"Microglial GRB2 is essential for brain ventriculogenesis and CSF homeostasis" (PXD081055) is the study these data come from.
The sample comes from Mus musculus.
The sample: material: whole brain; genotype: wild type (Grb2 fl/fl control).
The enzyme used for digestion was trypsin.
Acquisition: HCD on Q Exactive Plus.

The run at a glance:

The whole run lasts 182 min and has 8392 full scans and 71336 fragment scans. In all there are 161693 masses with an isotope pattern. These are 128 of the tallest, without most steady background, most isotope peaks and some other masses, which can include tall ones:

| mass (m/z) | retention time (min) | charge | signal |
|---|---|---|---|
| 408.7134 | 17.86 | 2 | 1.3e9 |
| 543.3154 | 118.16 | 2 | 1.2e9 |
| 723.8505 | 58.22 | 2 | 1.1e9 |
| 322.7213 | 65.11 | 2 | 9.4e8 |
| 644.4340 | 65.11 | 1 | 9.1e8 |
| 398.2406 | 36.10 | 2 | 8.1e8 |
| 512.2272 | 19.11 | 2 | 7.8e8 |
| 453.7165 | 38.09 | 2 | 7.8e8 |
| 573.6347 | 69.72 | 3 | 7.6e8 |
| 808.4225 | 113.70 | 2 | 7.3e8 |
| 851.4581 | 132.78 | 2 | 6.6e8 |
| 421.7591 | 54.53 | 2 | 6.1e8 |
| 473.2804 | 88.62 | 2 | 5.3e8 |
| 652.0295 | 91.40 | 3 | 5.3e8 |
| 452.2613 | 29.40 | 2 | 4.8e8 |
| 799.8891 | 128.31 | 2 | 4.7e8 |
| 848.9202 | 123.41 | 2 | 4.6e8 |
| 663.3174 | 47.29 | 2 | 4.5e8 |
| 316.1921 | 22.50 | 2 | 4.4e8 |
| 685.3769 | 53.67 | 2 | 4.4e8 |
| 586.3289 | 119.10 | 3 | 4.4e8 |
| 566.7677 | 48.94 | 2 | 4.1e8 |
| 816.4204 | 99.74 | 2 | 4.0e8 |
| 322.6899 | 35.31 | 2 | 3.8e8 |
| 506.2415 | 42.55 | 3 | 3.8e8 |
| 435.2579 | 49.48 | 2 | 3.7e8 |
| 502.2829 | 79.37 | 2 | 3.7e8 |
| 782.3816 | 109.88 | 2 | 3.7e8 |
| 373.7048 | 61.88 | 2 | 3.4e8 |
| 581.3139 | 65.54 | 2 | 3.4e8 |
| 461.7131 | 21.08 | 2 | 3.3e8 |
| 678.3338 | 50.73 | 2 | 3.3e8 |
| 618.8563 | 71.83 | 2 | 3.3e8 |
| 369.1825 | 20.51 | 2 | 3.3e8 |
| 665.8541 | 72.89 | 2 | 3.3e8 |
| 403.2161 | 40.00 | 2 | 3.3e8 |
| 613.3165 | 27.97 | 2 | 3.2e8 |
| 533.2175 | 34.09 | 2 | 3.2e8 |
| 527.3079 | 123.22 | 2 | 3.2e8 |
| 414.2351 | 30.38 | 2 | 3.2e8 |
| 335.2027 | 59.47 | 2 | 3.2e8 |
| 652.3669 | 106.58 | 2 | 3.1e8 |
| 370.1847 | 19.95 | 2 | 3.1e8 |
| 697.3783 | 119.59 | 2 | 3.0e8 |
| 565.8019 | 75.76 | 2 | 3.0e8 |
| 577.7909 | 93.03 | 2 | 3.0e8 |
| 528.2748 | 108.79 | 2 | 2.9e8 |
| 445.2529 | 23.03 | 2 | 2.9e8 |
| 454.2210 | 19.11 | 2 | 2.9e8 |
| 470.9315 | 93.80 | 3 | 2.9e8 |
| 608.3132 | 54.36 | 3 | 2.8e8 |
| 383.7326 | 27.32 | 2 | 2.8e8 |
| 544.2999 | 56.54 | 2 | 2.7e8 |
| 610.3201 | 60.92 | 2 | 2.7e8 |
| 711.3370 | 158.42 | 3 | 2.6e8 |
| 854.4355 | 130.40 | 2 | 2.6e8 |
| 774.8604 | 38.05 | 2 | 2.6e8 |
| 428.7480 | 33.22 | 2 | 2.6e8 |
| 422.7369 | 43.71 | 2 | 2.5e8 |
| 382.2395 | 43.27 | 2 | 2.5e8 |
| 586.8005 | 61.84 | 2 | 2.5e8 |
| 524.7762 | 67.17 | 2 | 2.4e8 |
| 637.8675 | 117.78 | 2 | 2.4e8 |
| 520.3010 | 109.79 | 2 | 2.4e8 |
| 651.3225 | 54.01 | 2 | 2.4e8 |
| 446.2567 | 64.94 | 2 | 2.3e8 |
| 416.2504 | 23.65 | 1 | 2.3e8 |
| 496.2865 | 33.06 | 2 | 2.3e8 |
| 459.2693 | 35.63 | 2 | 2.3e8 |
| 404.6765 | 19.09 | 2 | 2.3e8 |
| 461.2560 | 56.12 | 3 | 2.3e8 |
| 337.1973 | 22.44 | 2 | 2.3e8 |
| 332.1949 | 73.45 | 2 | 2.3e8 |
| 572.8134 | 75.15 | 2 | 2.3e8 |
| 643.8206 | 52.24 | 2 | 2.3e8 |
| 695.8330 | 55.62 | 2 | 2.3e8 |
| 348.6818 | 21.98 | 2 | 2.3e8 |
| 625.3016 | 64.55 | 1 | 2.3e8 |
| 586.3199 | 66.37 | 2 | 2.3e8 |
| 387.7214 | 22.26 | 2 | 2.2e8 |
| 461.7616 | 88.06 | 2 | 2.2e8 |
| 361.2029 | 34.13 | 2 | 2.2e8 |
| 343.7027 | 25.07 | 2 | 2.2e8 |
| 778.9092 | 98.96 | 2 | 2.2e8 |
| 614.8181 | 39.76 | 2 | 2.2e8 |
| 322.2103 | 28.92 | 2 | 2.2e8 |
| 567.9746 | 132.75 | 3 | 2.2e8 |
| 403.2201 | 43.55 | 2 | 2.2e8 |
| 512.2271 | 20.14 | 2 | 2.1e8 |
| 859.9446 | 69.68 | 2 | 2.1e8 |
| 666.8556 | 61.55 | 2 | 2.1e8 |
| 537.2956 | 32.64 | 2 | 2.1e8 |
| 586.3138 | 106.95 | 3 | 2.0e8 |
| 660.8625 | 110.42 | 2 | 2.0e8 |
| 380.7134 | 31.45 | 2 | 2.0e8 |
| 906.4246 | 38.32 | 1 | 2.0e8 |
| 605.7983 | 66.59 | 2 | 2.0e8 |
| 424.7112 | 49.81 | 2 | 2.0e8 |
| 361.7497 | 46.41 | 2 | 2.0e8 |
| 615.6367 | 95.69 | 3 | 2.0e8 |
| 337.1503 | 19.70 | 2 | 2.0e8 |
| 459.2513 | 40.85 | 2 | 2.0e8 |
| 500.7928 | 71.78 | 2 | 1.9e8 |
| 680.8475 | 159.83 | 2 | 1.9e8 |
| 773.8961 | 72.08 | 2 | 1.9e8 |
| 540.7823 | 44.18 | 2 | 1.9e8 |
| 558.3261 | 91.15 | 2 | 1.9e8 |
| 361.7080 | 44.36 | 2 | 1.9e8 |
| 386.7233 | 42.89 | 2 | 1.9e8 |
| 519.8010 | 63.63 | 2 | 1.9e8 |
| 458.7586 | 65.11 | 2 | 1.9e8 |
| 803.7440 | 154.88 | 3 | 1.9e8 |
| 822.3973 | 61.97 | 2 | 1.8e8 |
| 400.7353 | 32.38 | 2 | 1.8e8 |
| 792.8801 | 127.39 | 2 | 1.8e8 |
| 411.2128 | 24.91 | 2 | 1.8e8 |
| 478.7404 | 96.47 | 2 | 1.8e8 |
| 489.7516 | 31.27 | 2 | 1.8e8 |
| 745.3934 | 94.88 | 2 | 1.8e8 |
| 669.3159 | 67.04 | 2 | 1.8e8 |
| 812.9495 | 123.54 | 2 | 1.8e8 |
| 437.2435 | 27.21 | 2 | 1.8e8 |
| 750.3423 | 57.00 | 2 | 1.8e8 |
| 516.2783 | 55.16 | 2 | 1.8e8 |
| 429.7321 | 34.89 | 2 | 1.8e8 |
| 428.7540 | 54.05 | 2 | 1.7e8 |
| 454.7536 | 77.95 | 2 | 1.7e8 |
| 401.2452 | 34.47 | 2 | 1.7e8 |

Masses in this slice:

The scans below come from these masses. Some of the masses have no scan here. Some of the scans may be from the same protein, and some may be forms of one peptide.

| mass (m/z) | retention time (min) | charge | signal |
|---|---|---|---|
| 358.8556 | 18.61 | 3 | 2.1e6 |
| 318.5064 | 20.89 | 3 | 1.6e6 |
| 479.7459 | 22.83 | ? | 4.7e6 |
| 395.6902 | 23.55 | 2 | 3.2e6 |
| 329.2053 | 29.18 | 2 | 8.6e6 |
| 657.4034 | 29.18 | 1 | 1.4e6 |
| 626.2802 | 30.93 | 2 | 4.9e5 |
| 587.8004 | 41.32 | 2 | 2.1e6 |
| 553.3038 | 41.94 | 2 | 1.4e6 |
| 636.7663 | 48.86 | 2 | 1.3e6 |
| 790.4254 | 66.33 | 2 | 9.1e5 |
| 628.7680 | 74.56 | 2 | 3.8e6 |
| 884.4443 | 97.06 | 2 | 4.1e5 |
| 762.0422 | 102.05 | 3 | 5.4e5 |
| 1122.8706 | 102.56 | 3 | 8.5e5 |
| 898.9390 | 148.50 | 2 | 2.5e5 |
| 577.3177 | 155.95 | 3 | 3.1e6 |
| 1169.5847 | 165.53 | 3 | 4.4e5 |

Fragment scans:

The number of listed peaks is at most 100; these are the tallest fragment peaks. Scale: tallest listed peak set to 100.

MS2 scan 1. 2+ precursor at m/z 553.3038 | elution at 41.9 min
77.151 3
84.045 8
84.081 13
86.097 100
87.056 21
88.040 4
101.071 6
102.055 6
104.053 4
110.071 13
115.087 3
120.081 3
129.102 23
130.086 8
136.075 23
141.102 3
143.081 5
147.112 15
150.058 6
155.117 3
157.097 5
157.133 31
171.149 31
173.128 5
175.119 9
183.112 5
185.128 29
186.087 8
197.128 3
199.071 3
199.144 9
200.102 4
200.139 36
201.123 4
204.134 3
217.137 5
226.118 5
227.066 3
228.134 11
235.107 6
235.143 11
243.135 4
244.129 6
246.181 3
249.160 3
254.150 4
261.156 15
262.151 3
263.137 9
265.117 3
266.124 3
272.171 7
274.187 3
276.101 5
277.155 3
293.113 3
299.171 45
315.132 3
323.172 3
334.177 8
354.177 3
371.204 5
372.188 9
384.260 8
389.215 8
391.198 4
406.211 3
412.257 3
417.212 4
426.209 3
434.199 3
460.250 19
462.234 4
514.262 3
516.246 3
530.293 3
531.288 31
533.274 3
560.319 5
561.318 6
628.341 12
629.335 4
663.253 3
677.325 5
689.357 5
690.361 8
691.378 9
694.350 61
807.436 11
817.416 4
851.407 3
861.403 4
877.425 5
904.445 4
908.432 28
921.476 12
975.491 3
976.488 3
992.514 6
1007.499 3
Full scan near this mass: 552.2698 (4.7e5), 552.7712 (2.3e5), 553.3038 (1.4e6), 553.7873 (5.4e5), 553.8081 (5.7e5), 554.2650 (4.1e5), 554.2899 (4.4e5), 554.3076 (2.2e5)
Fragment ions:
y1 +K 147.112
y2 +N 261.156
y3 +Q 389.215
y4 +A 460.250
y5 +A 531.288
y6 +Y 694.350
y7 +I 807.436
y8 +N 921.476
y9 +A 992.514
b2 +LA 185.128
b3 +N 299.171
b4 +I 412.257
y1-H2O 129.102
y1-NH3 130.086
y2-NH3 244.129
y3-H2O 371.204
y3-NH3 372.188
y5-NH3 514.262
y6-NH3 677.325
y8-NH3 904.445
y9-NH3 975.491
b6-H2O 628.341
a2 157.133
a4 384.260
int AA-CO 115.087
int AA 143.081
int AN 186.087
int AQ 200.102
int NI-CO 200.139
int NI 228.134
int YA 235.107
int IY-CO 249.160
int IY 277.155
int NIY 391.198
int YAAQ 434.199
int ANIY 462.234
immonium Q-NH3 84.045
immonium K-NH3 84.081
immonium L/I 86.097
immonium N 87.056
immonium Q 101.071
immonium Y 136.075
y9-NH3 iso1 976.488
Potential peptides: {"LANIYAAQNK": 0.99}
Protein: Tetratricopeptide repeat protein 19, mitochondrial (Ttc19, Q8CC21)
Apparently also in the isolation window: VVGC[+57.0215]SC[+57.0215]VVVK [z=2] - b2 199.144, y2 246.181, b6 663.253, y6 691.378, y7 851.407, y8 908.432, y9 1007.499

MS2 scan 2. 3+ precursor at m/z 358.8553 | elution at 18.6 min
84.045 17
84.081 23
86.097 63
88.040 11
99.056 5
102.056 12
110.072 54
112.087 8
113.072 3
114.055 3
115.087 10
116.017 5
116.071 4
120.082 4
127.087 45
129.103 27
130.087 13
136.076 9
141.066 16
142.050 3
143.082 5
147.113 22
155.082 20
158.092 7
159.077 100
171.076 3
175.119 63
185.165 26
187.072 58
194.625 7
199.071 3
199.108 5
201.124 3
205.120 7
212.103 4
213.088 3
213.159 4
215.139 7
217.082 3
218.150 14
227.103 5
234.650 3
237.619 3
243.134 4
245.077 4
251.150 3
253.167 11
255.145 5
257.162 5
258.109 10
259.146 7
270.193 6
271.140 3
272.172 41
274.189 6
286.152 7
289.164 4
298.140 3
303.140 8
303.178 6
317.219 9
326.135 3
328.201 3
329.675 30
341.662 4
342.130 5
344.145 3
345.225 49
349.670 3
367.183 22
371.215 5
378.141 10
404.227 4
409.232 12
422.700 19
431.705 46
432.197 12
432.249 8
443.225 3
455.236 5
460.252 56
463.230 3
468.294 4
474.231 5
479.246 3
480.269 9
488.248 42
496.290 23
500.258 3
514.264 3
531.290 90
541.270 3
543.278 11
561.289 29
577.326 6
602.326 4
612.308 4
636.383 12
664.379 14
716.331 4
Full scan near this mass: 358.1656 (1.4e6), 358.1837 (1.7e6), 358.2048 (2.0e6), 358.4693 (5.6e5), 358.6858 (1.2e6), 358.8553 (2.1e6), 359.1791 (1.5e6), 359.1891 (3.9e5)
Fragment ions:
y1 +R 175.119
y3++ +GR 194.625
y4++ +E 259.146
y6++ +SE 367.183
y7++ +E 431.705
y8++ +L 488.248
b2 +VL 213.159
y1-NH3 158.092
y3-NH3 371.215
y4-NH3 500.258
y6-NH3 716.331
y7-H2O++ 422.700
y8-H2O++ 479.246
a2 185.165
immonium E-H2O 84.045
immonium L/I 86.097
immonium E 102.056
immonium R-NH3 112.087
Potential peptides: {"VLESEEGRR": 0.99}
Protein: Sphingomyelin phosphodiesterase 3 (Smpd3, Q9JJY3)
Apparently also in the isolation window: DAADAVR [z=2] - b2 187.072, b3 258.109, y2 274.189, y3 345.225, y4 460.252, y5 531.290, y6 602.326

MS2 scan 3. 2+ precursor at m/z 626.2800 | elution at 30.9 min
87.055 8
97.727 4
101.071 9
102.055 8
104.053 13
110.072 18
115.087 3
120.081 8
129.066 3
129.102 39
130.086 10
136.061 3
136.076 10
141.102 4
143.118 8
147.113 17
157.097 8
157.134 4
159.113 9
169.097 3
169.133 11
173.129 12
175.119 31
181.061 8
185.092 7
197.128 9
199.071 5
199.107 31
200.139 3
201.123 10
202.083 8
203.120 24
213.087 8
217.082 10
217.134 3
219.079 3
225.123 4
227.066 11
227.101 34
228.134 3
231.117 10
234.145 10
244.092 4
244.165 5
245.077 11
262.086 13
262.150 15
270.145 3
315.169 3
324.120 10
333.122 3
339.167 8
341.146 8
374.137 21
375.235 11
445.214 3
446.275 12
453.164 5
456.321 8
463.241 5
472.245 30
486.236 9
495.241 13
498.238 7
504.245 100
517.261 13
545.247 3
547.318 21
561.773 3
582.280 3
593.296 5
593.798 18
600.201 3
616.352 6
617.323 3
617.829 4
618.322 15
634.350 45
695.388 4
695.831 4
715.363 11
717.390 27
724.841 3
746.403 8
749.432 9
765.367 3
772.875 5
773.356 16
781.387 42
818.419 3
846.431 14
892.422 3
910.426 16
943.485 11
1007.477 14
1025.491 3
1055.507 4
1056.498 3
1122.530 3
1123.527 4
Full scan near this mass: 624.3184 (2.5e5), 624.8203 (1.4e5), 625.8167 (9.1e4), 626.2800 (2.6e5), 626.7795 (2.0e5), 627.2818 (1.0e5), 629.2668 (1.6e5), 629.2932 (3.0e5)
Fragment ions:
y1 +R 175.119
y2 +S 262.150
y3 +L 375.235
y4 +A 446.275
y5 +T 547.318
y6 +S 634.350
y7 +M[+15.9949] 781.387
y8 +E 910.426
y9 +P 1007.477
y9++ 504.245
b2 +ED 245.077
y6-NH3 617.323
y7-CH4SO 717.390
y8-CH4SO 846.431
y8-H2O 892.422
y9-CH4SO 943.485
y9-CH4SO++ 472.245
y9-H2O++ 495.241
b2-H2O 227.066
b3-H2O 324.120
b4-H2O 453.164
b5-H2O 600.201
a1 102.055
a2 217.082
int PEM[+15.9949] 374.137
immonium M 104.053
Potential peptides: {"EDPEM[+15.9949]STALSR": 0.99}
Protein: Isoform 2 of Protein FAM131B (Fam131b, Q3TY60-2) (or a close relative)

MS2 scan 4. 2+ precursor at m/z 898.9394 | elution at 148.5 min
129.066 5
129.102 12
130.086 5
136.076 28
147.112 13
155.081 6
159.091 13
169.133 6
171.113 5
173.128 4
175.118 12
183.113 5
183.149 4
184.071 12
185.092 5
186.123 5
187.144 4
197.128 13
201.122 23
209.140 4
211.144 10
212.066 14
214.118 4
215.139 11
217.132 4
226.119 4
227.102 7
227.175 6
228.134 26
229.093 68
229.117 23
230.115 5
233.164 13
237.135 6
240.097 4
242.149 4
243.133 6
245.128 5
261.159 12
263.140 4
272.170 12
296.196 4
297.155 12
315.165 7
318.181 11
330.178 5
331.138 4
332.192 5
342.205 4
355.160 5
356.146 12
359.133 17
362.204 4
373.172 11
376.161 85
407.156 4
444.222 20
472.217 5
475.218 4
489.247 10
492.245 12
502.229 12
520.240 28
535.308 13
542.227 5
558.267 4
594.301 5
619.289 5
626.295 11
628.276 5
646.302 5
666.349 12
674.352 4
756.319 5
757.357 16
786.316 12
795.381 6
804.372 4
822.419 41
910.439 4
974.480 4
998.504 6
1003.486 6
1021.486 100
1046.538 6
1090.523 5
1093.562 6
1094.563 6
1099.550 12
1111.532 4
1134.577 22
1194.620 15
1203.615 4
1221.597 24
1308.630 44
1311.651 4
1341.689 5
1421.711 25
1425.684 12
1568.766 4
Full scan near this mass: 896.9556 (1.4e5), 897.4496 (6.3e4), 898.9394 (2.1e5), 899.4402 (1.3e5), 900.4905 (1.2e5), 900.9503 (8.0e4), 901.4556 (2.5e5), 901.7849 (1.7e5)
Fragment ions:
y1 +K 147.112
y5 535.308
y6 +M 666.349
y7 +E 795.381
y9 +PE 1021.486
y10 +L 1134.577
y11 +S 1221.597
y12 +S 1308.630
y13 +L 1421.711
y14 +F 1568.766
b2 +NN 229.093
b3 +F 376.161
b4 +L 489.247
y1-H2O 129.102
y1-NH3 130.086
y9-H2O 1003.486
y12-NH3++ 646.302
b2-NH3 212.066
b3-NH3 359.133
b4-NH3 472.217
b5-H2O 558.267
int LS-CO 173.128
int LS-H2O 183.113
int LP-CO 183.149
int LT-CO 187.144
int LT-H2O 197.128
int LS 201.122
int LP 211.144
int LT 215.139
int PE 227.102
int FL-CO 233.164
int FL 261.159
int PEE 356.146
Potential peptides: {"NNFLSSLPEEMSSLTK": 0.99}
Protein: Leucine-rich repeat-containing protein 40 (Lrrc40, Q9CRC8)

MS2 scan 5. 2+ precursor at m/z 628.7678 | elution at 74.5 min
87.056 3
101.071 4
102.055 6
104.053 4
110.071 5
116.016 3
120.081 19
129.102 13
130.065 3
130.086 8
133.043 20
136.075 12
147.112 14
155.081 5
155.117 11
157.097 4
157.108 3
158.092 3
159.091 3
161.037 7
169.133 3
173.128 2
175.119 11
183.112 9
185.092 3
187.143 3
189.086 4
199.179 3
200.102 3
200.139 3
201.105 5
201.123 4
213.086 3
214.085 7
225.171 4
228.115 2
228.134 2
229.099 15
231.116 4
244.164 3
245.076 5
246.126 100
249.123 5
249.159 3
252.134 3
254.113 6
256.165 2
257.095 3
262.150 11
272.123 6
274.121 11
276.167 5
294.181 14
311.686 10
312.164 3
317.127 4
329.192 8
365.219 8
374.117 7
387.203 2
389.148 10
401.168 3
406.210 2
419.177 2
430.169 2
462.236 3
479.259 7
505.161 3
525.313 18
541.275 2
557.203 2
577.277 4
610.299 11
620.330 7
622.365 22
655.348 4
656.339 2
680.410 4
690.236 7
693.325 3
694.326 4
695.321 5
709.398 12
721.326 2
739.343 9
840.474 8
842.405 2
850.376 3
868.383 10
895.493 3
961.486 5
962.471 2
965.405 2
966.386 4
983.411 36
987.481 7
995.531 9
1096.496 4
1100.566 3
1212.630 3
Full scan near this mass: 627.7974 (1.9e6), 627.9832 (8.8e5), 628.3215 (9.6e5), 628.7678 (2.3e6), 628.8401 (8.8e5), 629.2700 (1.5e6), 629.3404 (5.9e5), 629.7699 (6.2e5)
Fragment ions:
y1 +K 147.112
y2 +F 294.181
y3 +A 365.219
y4 +N 479.259
y5 +M 610.299
y6 +E 739.343
y7 +E 868.383
y8 +D 983.411
y9 +L 1096.496
b2 +C[+57.0215]L 274.121
b3 +D 389.148
y1-H2O 129.102
y1-NH3 130.086
y4-NH3 462.236
y6-H2O 721.326
y7-H2O 850.376
y8-H2O 965.405
y8-NH3 966.386
a1 133.043
a2 246.126
int DE 245.076
int MNA 317.127
int DEE 374.117
int DEEM 505.161
immonium N 87.056
immonium E 102.055
immonium M 104.053
immonium F 120.081
Potential peptides: {"C[+57.0215]LDEEMNAFK": 0.99}
Protein: Septin-6 (Septin6, Q9R1T4)

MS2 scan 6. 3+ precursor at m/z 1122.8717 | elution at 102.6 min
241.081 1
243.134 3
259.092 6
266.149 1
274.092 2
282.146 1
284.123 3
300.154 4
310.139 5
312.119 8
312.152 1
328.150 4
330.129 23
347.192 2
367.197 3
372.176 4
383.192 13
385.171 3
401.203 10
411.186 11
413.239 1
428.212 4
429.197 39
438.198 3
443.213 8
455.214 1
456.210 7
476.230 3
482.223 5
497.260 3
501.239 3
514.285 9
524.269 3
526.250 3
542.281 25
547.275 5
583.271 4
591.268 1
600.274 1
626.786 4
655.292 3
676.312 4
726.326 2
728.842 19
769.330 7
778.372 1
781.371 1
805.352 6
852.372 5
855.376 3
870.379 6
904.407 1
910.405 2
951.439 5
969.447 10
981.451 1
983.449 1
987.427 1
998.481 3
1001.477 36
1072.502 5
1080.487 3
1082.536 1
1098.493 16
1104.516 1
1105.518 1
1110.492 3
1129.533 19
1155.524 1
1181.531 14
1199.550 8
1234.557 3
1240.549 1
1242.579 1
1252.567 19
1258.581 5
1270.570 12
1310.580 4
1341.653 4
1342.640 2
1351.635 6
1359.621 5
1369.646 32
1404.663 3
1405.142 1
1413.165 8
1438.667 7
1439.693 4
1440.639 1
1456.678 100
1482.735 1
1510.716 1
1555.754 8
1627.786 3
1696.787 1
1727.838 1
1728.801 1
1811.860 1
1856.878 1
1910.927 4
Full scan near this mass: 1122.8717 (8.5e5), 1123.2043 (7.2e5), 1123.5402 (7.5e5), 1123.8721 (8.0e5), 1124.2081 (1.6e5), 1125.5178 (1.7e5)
Fragment ions:
y3 +AEK 347.192
y4 +E 476.230
y5 +A 547.275
y6 +E 676.312
y7 +E 805.352
y9 +PV 1001.477
y9++ 501.239
y10 +A 1072.502
y11 +G 1129.533
y12 +E 1258.581
y13 +T 1359.621
y14 +P 1456.678
y14++ 728.842
y15 +V 1555.754
y15++ 778.372
y17 +TA 1727.838
y18 +E 1856.878
y28++ 1413.165
b2 +EE 259.092
b3 +A 330.129
b4 +V 429.197
b5 +I 542.281
b15 1510.716
b18 +ETA 1811.860
b19 +V 1910.927
y9-H2O 983.449
y12-H2O 1240.549
y14-H2O 1438.667
y28-NH3++ 1404.663
b2-H2O 241.081
b3-H2O 312.119
b4-H2O 411.186
b5-H2O 524.269
a4 401.203
a5 514.285
a15 1482.735
int PPA 266.149
int EAV-H2O 282.146
int EAV 300.154
int PTE-H2O 310.139
int PTE 328.150
int PPAT 367.197
int PATD 385.171
int EAVI 413.239
int PVEE 455.214
int PTEGA 456.210
int PPATD 482.223
int PVEEA 526.250
int PPATDT 583.271
int PVEEAE 655.292
Potential peptides: {"EEAVIPPATDTGETVETAVPTEGAPVEEAEAEK": 0.99}
Protein: Amphiphysin (Amph, Q7TQF7)

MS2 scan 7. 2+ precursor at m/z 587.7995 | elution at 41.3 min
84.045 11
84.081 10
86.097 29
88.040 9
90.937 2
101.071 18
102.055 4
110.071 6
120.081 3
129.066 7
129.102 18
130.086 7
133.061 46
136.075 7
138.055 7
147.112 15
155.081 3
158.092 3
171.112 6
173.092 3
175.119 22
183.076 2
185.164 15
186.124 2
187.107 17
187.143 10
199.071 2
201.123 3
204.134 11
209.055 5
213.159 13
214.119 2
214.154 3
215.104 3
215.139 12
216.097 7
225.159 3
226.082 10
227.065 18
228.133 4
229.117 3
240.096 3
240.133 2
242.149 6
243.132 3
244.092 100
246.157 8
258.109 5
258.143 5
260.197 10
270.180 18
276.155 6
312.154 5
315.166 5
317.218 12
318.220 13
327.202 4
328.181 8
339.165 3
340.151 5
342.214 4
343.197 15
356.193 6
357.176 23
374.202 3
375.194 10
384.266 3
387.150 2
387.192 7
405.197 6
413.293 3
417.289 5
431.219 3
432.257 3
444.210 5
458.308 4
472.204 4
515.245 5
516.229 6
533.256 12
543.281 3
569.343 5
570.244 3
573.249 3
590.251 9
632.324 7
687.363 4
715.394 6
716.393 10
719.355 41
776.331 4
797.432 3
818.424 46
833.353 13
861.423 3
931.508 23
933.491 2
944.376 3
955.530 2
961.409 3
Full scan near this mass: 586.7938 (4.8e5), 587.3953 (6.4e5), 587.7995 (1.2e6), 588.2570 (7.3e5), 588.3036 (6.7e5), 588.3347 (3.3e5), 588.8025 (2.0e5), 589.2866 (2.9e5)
Fragment ions:
y1 +K 147.112
y2 +E 276.155
y3 +E 405.197
y4 +Q 533.256
y5 +V 632.324
y6 +S 719.355
y7 +V 818.424
y8 +I 931.508
b2 +DQ 244.092
b3 +I 357.176
b5 +VS 543.281
y1-H2O 129.102
y1-NH3 130.086
y2-H2O 258.143
y4-H2O 515.245
y4-NH3 516.229
b2-H2O 226.082
b2-NH3 227.065
b3-H2O 339.165
b3-NH3 340.151
a1 88.040
a2 216.097
int IV-CO 185.164
int VS 187.107
int IV 213.159
int QI-CO 214.154
int VQ 228.133
int QE-H2O 240.096
int QI 242.149
int QE 258.109
int SVQ 315.166
int QEE 387.150
int SVQE 444.210
immonium E-H2O 84.045
immonium K-NH3 84.081
immonium L/I 86.097
immonium Q 101.071
immonium E 102.055
Potential peptides: {"DQIVSVQEEK": 0.99}
Protein: Shootin-1 (Shtn1, Q8K2Q9)
Apparently also in the isolation window: DVQGWGENDR [z=2] - y1 175.119, b2 215.104, y5 590.251, y6 776.331, y7 833.353, y8 961.409

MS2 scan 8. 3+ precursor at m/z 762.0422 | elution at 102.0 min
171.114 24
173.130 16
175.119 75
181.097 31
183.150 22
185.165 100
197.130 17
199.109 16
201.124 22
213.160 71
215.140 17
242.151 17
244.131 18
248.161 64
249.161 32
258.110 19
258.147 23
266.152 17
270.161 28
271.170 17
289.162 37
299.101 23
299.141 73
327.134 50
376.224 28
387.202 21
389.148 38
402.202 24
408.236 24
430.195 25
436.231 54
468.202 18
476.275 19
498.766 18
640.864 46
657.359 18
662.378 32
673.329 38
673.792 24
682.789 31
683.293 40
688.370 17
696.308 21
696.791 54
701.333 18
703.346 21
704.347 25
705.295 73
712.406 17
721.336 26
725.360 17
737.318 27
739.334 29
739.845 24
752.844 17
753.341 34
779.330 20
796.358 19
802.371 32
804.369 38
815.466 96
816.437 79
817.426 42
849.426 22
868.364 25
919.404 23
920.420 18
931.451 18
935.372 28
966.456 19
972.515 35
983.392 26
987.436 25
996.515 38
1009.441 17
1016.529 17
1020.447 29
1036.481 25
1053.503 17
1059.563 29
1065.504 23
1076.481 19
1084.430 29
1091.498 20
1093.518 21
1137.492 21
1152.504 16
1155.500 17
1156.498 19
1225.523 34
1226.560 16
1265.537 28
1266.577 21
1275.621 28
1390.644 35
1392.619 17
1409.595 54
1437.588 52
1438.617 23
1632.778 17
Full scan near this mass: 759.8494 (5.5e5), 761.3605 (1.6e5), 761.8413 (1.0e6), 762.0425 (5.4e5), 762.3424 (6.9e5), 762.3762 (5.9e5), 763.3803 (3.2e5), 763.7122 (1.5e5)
Fragment ions:
y2 +TK 248.161
y4 +LD 476.275
y6 +HV 712.406
y8 +PY 972.515
y9 +S 1059.563
y11 +SE 1275.621
y12 +D 1390.644
y14 +NQ 1632.778
y17++ +YYI 1036.481
b2 +LV 213.160
b3 +Y 376.224
b12-NH3 1392.619
a2 185.165
Potential peptides: {"LVYYINQDSESPYHVLDTK": 0.99}
Protein: Disintegrin and metalloproteinase domain-containing protein 23 (Adam23, Q9R1V7)

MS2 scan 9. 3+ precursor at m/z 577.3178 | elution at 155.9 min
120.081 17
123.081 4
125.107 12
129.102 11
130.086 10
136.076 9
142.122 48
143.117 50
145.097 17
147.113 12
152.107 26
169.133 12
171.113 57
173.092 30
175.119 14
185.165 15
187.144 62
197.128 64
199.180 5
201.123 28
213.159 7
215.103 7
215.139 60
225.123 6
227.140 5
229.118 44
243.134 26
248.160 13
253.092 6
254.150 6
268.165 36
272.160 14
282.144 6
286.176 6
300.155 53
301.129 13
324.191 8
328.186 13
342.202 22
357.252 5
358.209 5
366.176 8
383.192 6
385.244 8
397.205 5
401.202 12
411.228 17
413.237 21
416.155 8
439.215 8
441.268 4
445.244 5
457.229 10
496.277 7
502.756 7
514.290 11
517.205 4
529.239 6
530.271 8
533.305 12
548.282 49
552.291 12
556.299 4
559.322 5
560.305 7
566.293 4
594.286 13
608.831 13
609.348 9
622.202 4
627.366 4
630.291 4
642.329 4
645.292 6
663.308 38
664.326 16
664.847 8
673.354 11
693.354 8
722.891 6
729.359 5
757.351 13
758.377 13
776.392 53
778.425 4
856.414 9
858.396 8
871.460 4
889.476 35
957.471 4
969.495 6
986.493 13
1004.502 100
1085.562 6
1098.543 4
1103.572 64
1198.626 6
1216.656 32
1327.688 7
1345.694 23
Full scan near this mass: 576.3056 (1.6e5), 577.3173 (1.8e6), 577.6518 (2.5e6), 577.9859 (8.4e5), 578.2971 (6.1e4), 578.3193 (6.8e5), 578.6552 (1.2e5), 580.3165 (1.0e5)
Fragment ions:
y1 +K 147.113
y2 +T 248.160
y4 +HY 548.282
y5 +D 663.308
y6 +L 776.392
y7 +I 889.476
y7++ 445.244
y8 +D 1004.502
y8++ 502.756
y9 +V 1103.572
y9++ 552.291
y10 +L 1216.656
y10++ 608.831
y11 +E 1345.694
y11++ 673.354
y12++ +V 722.891
b2 +LT 215.139
b3 +A 286.176
b4 +V 385.244
b5 +E 514.290
b6 +L 627.366
y1-H2O 129.102
y1-NH3 130.086
y4-H2O 530.271
y5-H2O 645.292
y6-H2O 758.377
y7-H2O 871.460
y8-H2O 986.493
y9-H2O 1085.562
y11-H2O 1327.688
b2-H2O 197.128
b3-H2O 268.165
b5-H2O 496.277
a2 187.144
a4 357.252
int AV-CO 143.117
int TA-CO 145.097
int AV 171.113
int TA 173.092
int LV-CO 185.165
int VE-CO 201.123
int LV 213.159
int VD 215.103
int EL-H2O 225.123
int VE 229.118
int EL 243.134
int DH 253.092
int TAV-H2O 254.150
int TAV 272.160
int AVE-H2O 282.144
int AVE 300.155
int HY 301.129
int VEL-H2O 324.191
int LVD 328.186
int VEL 342.202
int LDH 366.176
int TAVE 401.202
int AVEL 413.237
int DHY 416.155
int VELV 441.268
int ELVD 457.229
int DHYT 517.205
int LDHY 529.239
immonium Y 136.076
Potential peptides: {"LTAVELVDILDHYTK": 0.99}
Protein: 2-hydroxyacylsphingosine 1-beta-galactosyltransferase (Ugt8, Q64676)

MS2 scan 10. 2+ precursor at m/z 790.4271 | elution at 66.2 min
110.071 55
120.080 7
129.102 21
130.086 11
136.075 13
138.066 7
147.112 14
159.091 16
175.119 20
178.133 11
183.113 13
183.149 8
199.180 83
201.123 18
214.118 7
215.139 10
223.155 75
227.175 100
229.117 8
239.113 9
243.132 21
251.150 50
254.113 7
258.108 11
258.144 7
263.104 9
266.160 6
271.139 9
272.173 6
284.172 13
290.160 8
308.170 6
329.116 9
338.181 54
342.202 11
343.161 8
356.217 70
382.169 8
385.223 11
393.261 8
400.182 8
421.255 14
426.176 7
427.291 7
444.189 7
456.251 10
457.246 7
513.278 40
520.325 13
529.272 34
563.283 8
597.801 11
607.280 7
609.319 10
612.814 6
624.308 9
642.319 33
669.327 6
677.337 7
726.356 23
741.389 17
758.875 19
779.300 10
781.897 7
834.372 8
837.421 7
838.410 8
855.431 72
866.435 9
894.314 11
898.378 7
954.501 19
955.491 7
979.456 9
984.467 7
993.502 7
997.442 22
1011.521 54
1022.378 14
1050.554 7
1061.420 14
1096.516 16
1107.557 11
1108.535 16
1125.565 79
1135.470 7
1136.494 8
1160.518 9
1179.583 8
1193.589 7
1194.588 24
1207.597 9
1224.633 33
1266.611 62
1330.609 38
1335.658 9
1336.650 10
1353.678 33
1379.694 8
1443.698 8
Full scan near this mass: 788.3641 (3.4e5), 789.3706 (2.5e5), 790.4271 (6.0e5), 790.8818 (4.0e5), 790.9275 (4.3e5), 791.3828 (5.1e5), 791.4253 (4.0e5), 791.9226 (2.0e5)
Fragment ions:
y1 +K 147.112
y2 +H 284.172
y3 +T 385.223
y4 +A 456.251
y5 +G 513.278
y6 +E 642.319
y7 +V 741.389
y8 +N 855.431
y9 +V 954.501
y10 +G 1011.521
y11 +N 1125.565
y11++ 563.283
y12 +V 1224.633
y12++ 612.814
y13 +E 1353.678
y13++ 677.337
b2 +IL 227.175
b3 +E 356.217
y1-H2O 129.102
y1-NH3 130.086
y2-H2O 266.160
y6-H2O 624.308
y8-H2O 837.421
y8-NH3 838.410
y10-H2O 993.502
y11-NH3 1108.535
y12-NH3 1207.597
y13-H2O 1335.658
y13-NH3 1336.650
b6-NH3 609.319
b10-NH3 1050.554
b11-NH3 1107.557
a2 199.180
int EV-CO 201.123
int VN 214.118
int LE-CO 215.139
int EV 229.117
int TH 239.113
int LE 243.132
int EGA 258.108
int VNG 271.139
int LEV 342.202
int EVN 343.161
int EVNG 400.182
immonium H 110.071
Potential peptides: {"ILEVNGVNVEGATHK": 0.99}
Protein: Sorting nexin-27 (Snx27, Q3UHD6)
Apparently also in the isolation window: HIGLVYSGM[+15.9949]GPDYR [z=2] - y1 175.119, b2 251.150, b3 308.170, y2 338.181, b4 421.255, b5 520.325, y5 607.280, y8 898.378, y12 1330.609, y13 1443.698

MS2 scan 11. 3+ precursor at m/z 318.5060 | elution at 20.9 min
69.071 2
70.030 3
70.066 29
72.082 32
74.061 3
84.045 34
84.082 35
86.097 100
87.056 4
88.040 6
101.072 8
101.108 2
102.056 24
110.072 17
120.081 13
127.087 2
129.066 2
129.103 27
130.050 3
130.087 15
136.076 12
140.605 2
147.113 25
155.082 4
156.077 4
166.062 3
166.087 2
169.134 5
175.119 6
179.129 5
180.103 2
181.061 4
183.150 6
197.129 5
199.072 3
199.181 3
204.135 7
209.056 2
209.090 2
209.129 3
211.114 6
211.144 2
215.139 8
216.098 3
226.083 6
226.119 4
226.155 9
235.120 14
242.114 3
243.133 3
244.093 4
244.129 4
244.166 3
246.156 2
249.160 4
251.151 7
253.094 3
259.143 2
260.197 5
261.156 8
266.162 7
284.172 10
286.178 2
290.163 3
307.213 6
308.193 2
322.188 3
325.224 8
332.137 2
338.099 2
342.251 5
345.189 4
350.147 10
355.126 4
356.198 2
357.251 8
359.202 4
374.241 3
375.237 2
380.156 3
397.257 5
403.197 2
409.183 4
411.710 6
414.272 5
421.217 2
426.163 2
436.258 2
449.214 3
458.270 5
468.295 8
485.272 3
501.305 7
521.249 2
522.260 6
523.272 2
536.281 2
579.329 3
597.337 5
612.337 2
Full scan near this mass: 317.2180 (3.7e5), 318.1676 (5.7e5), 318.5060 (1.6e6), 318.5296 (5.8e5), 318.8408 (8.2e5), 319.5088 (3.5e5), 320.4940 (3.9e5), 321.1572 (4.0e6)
Fragment ions:
y1 +K 147.113
y1++ 74.061
y2 +H 284.172
y3 +L 397.257
y4 +A 468.295
y5 +E 597.337
y6++ +N 356.198
b2 +LE 243.133
y1-H2O 129.103
y1-NH3 130.087
y2-H2O 266.162
y5-H2O 579.329
y5-H2O++ 290.163
y7-H2O++ 411.710
a2 215.139
int ALH 322.188
immonium E-H2O 84.045
immonium K-NH3 84.082
immonium L/I 86.097
immonium N 87.056
immonium K 101.108
immonium E 102.056
immonium H 110.072
Potential peptides: {"LENEALHK": 0.99}
Protein: Shootin-1 (Shtn1, Q8K2Q9)

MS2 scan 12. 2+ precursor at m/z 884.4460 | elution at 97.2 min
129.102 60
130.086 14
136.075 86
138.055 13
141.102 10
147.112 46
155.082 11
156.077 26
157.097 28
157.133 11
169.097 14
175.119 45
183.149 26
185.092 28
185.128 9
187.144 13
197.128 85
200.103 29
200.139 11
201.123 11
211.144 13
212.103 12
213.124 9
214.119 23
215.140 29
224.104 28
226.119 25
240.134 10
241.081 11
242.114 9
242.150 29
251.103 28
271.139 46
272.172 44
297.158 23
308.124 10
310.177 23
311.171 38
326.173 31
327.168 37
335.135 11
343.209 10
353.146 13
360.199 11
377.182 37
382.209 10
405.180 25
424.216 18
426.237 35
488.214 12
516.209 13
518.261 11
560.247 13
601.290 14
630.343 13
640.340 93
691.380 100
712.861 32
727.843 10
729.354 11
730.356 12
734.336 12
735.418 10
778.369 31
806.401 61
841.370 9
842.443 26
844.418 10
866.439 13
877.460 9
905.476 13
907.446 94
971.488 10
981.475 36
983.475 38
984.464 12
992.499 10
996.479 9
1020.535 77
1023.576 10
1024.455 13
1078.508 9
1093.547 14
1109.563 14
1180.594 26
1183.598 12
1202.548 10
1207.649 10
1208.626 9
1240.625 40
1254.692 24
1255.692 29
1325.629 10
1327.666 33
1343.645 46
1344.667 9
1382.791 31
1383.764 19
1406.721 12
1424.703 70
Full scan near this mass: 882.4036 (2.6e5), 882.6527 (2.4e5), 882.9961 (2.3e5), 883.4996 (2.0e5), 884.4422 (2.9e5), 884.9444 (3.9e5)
Fragment ions:
y1 +K 147.112
y2 +Y 310.177
y3 +N 424.216
y6 +GPI 691.380
y7 +D 806.401
y8 +T 907.446
y9 +L 1020.535
y10 +Y 1183.598
y11 +G 1240.625
y12 +S 1327.666
y13 +P 1424.703
y13++ 712.861
b2 +LT 215.140
b13 1344.667
y1-H2O 129.102
y1-NH3 130.086
y13-H2O 1406.721
b2-H2O 197.128
b3-H2O 326.173
a2 187.144
int PSG-H2O 224.104
int PSG 242.114
int SGY 308.124
int GPIN 382.209
int PSGY 405.180
int PSGYL 518.261
immonium Y 136.075
Potential peptides: {"LTEPSGYLTDGPINYK": 0.99}
Protein: Attractin-like protein 1 (Atrnl1, Q6A051)

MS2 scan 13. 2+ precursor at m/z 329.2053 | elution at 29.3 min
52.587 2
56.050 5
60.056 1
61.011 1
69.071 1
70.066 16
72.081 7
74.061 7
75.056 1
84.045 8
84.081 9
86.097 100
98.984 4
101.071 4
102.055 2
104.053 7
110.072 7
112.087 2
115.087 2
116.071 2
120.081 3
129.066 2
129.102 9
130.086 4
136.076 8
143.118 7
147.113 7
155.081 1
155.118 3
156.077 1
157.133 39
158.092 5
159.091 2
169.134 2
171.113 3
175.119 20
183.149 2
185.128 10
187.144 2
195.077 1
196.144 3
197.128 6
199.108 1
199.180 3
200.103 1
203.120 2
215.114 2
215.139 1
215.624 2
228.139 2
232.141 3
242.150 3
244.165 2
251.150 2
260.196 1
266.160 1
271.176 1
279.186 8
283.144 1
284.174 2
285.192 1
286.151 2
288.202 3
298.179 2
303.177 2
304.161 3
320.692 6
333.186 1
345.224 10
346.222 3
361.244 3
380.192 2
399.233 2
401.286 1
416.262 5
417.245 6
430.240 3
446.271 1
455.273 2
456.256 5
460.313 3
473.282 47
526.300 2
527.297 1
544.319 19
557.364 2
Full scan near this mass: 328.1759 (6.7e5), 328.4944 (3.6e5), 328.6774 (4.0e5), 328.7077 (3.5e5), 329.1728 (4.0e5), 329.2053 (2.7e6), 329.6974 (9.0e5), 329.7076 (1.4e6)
Fragment ions:
y1 +R 175.119
y2 +G 232.141
y3 +L 345.224
y4 +A 416.262
y5 +G 473.282
y6 +A 544.319
b2 +LA 185.128
b3 +G 242.150
y1-NH3 158.092
y2-NH3 215.114
y4-NH3 399.233
y5-NH3 456.256
y6-NH3 527.297
a2 157.133
parent-NH3++ 320.692
int AG-CO 101.071
int AG 129.066
int LG-CO 143.118
int LG 171.113
int AGA 200.103
immonium L/I 86.097
immonium R-NH3 112.087
Potential peptides: {"LAGALGR": 0.99}
Protein: 2-hydroxyacylsphingosine 1-beta-galactosyltransferase (Ugt8, Q64676)

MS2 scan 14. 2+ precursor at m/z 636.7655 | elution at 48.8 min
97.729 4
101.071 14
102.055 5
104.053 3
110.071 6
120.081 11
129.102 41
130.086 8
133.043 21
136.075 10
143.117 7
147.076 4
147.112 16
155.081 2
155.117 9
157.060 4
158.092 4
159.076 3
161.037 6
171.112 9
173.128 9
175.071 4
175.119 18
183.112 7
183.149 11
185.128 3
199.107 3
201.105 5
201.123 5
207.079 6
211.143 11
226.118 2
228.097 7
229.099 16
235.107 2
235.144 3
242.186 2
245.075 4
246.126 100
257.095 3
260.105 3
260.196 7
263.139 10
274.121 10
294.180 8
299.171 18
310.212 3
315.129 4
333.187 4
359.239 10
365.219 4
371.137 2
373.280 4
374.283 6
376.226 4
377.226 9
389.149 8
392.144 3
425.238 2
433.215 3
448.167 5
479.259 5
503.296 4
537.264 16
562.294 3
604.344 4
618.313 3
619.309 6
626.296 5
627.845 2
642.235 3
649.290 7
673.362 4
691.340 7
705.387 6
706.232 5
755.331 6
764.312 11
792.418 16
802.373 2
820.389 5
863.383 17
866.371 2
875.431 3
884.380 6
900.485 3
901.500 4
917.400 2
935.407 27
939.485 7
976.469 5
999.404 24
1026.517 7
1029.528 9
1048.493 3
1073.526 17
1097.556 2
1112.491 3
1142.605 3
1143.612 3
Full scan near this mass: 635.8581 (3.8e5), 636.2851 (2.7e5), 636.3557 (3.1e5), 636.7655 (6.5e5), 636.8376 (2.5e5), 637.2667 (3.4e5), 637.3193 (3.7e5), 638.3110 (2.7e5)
Compared with scan 5, this peptide measures about 16.00 Da heavier. Recurring here: scan 5's b2, b3, y1, y2, y3 and y4. Shifted by that mass: that scan's y5 to 626.296, y6 to 755.331, y7 to 884.380, y8 to 999.404, y9 to 1112.491.
Fragment ions:
y1 +K 147.112
y2 +F 294.180
y3 +A 365.219
y4 +N 479.259
y5 +M[+15.9949] 626.296
y6 +E 755.331
y7 +E 884.380
y8 +D 999.404
y9 +L 1112.491
b2 +C[+57.0215]L 274.121
b3 +D 389.149
y1-H2O 129.102
y1-NH3 130.086
y5-CH4SO 562.294
y6-CH4SO 691.340
y7-H2O 866.371
y8-CH4SO 935.407
y9-CH4SO 1048.493
b3-H2O 371.137
a1 133.043
a2 246.126
immonium E 102.055
immonium M 104.053
immonium F 120.081
Potential peptides: {"C[+57.0215]LDEEM[+15.9949]NAFK": 0.99}
Protein: Septin-6 (Septin6, Q9R1T4)

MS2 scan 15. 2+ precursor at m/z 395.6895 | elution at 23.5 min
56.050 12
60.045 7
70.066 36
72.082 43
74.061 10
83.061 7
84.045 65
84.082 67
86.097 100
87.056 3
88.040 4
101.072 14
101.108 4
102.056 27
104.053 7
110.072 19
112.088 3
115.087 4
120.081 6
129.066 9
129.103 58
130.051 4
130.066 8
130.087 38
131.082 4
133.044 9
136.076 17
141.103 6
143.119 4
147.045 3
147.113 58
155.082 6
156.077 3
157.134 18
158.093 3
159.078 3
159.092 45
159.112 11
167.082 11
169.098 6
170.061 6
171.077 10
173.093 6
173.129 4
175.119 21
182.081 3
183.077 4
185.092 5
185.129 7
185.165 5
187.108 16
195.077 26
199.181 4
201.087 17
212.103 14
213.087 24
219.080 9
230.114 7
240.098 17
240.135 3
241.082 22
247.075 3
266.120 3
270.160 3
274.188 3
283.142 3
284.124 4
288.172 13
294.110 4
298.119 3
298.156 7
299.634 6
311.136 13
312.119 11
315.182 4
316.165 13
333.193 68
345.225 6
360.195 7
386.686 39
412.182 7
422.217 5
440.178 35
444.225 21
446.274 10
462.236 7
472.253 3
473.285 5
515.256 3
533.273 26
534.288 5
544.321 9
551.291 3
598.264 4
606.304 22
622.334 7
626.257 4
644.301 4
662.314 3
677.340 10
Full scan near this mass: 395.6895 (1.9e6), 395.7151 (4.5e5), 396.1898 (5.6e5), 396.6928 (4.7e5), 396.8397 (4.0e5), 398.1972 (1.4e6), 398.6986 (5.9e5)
Fragment ions:
y1 +R 175.119
y3 +GT 333.193
y4 +E 462.236
y5 +A 533.273
y6 +E 662.314
y1-NH3 158.093
y3-H2O 315.182
y3-NH3 316.165
y4-H2O 444.225
y5-H2O 515.256
y6-H2O 644.301
b2-H2O 240.098
b2-NH3 241.082
b3-H2O 311.136
b3-NH3 312.119
b4-H2O 440.178
b6-H2O 598.264
a1 101.072
a2 230.114
parent-H2O++ 386.686
immonium T 74.061
immonium E-H2O 84.045
immonium E 102.056
immonium R-NH3 112.088
Potential peptides: {"QEAEGTR": 0.99}
Protein: Amphiphysin (Amph, Q7TQF7)

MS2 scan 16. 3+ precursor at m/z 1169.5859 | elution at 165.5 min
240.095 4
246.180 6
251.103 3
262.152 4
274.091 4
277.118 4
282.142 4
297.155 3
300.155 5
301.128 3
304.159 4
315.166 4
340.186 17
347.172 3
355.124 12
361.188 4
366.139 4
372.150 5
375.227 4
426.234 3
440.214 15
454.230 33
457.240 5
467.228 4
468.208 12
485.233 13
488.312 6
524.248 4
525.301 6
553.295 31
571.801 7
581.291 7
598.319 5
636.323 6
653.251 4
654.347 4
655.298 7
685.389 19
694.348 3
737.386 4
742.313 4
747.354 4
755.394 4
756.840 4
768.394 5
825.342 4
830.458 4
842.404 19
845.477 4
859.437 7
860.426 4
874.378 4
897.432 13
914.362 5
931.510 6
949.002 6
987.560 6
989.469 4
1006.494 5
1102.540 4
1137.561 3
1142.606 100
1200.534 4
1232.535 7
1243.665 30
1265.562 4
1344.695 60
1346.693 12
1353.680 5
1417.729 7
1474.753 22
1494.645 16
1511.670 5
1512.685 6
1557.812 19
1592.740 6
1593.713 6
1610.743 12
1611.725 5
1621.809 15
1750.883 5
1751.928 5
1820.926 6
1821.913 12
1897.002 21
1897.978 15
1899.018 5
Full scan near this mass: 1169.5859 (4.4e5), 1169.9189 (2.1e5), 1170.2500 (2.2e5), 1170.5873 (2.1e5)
Fragment ions:
y2 +VK 246.180
y3 +E 375.227
y4 +L 488.312
y7 +NEV 830.458
y10 +PSQ 1142.606
y10++ 571.801
y11 +T 1243.665
y12 +T 1344.695
y14 +NV 1557.812
y17 +PEI 1897.002
y17++ 949.002
b3 +QEN 372.150
b4 +I 485.233
b5 +I 598.319
b7 +NF 859.437
b8 +F 1006.494
b12 1511.670
b13 +V 1610.743
b2-H2O 240.095
b3-NH3 355.124
b4-H2O 467.228
b4-NH3 468.208
b5-NH3 581.291
b6-H2O 694.348
b7-NH3 842.404
b8-NH3 989.469
b10-H2O 1232.535
b12-NH3 1494.645
b13-H2O 1592.740
b13-NH3 1593.713
a4 457.240
int FE 277.118
int NVT-H2O 297.155
int TTP 300.155
int NVT 315.166
int PEI 340.186
int NFV 361.188
int PEIN 454.230
int PEINV 553.295
int PEINVT 654.347
b12 iso1 1512.685
Potential peptides: {"QENIINFFEDNFVPEINVTTPSQNEVLEVK": 0.99}
Protein: Amphiphysin (Amph, Q7TQF7)

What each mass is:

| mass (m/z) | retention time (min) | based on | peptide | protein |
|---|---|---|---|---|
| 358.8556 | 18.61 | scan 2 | VLESEEGRR | Smpd3 |
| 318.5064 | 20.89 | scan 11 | LENEALHK | Shtn1 |
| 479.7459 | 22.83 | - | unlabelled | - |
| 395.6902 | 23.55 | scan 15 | QEAEGTR | Amph |
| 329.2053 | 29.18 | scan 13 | LAGALGR | Ugt8 |
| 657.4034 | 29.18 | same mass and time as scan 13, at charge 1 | LAGALGR | Ugt8 |
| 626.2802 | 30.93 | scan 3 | EDPEM[+15.9949]STALSR | Fam131b (or a close relative) |
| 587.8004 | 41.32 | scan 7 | DQIVSVQEEK | Shtn1 |
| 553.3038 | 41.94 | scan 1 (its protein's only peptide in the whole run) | LANIYAAQNK | Ttc19 (rests on one peptide) |
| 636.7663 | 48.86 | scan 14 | C[+57.0215]LDEEM[+15.9949]NAFK | Septin6 |
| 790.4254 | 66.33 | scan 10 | ILEVNGVNVEGATHK | Snx27 |
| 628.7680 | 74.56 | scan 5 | C[+57.0215]LDEEMNAFK | Septin6 |
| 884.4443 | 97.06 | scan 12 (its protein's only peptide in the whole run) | LTEPSGYLTDGPINYK | Atrnl1 (rests on one peptide) |
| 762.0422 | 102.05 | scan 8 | LVYYINQDSESPYHVLDTK | Adam23 |
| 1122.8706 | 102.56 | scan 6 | EEAVIPPATDTGETVETAVPTEGAPVEEAEAEK | Amph |
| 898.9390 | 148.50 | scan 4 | NNFLSSLPEEMSSLTK | Lrrc40 |
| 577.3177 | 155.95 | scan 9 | LTAVELVDILDHYTK | Ugt8 |
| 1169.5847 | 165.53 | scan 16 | QENIINFFEDNFVPEINVTTPSQNEVLEVK | Amph |

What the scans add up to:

- Scans 6, 15 and 16: 3 peptides of Amphiphysin (Amph, Q7TQF7). These scans cover residues 49-55, 317-346 and 458-490 of its 686 residues.
- Scans 7 and 11: 2 peptides of Shootin-1 (Shtn1, Q8K2Q9). These scans cover residues 149-158 and 294-301 of its 631 residues.
- Scans 9 and 13: 2 peptides of 2-hydroxyacylsphingosine 1-beta-galactosyltransferase (Ugt8, Q64676). These scans cover residues 98-112 and 308-314 of its 541 residues.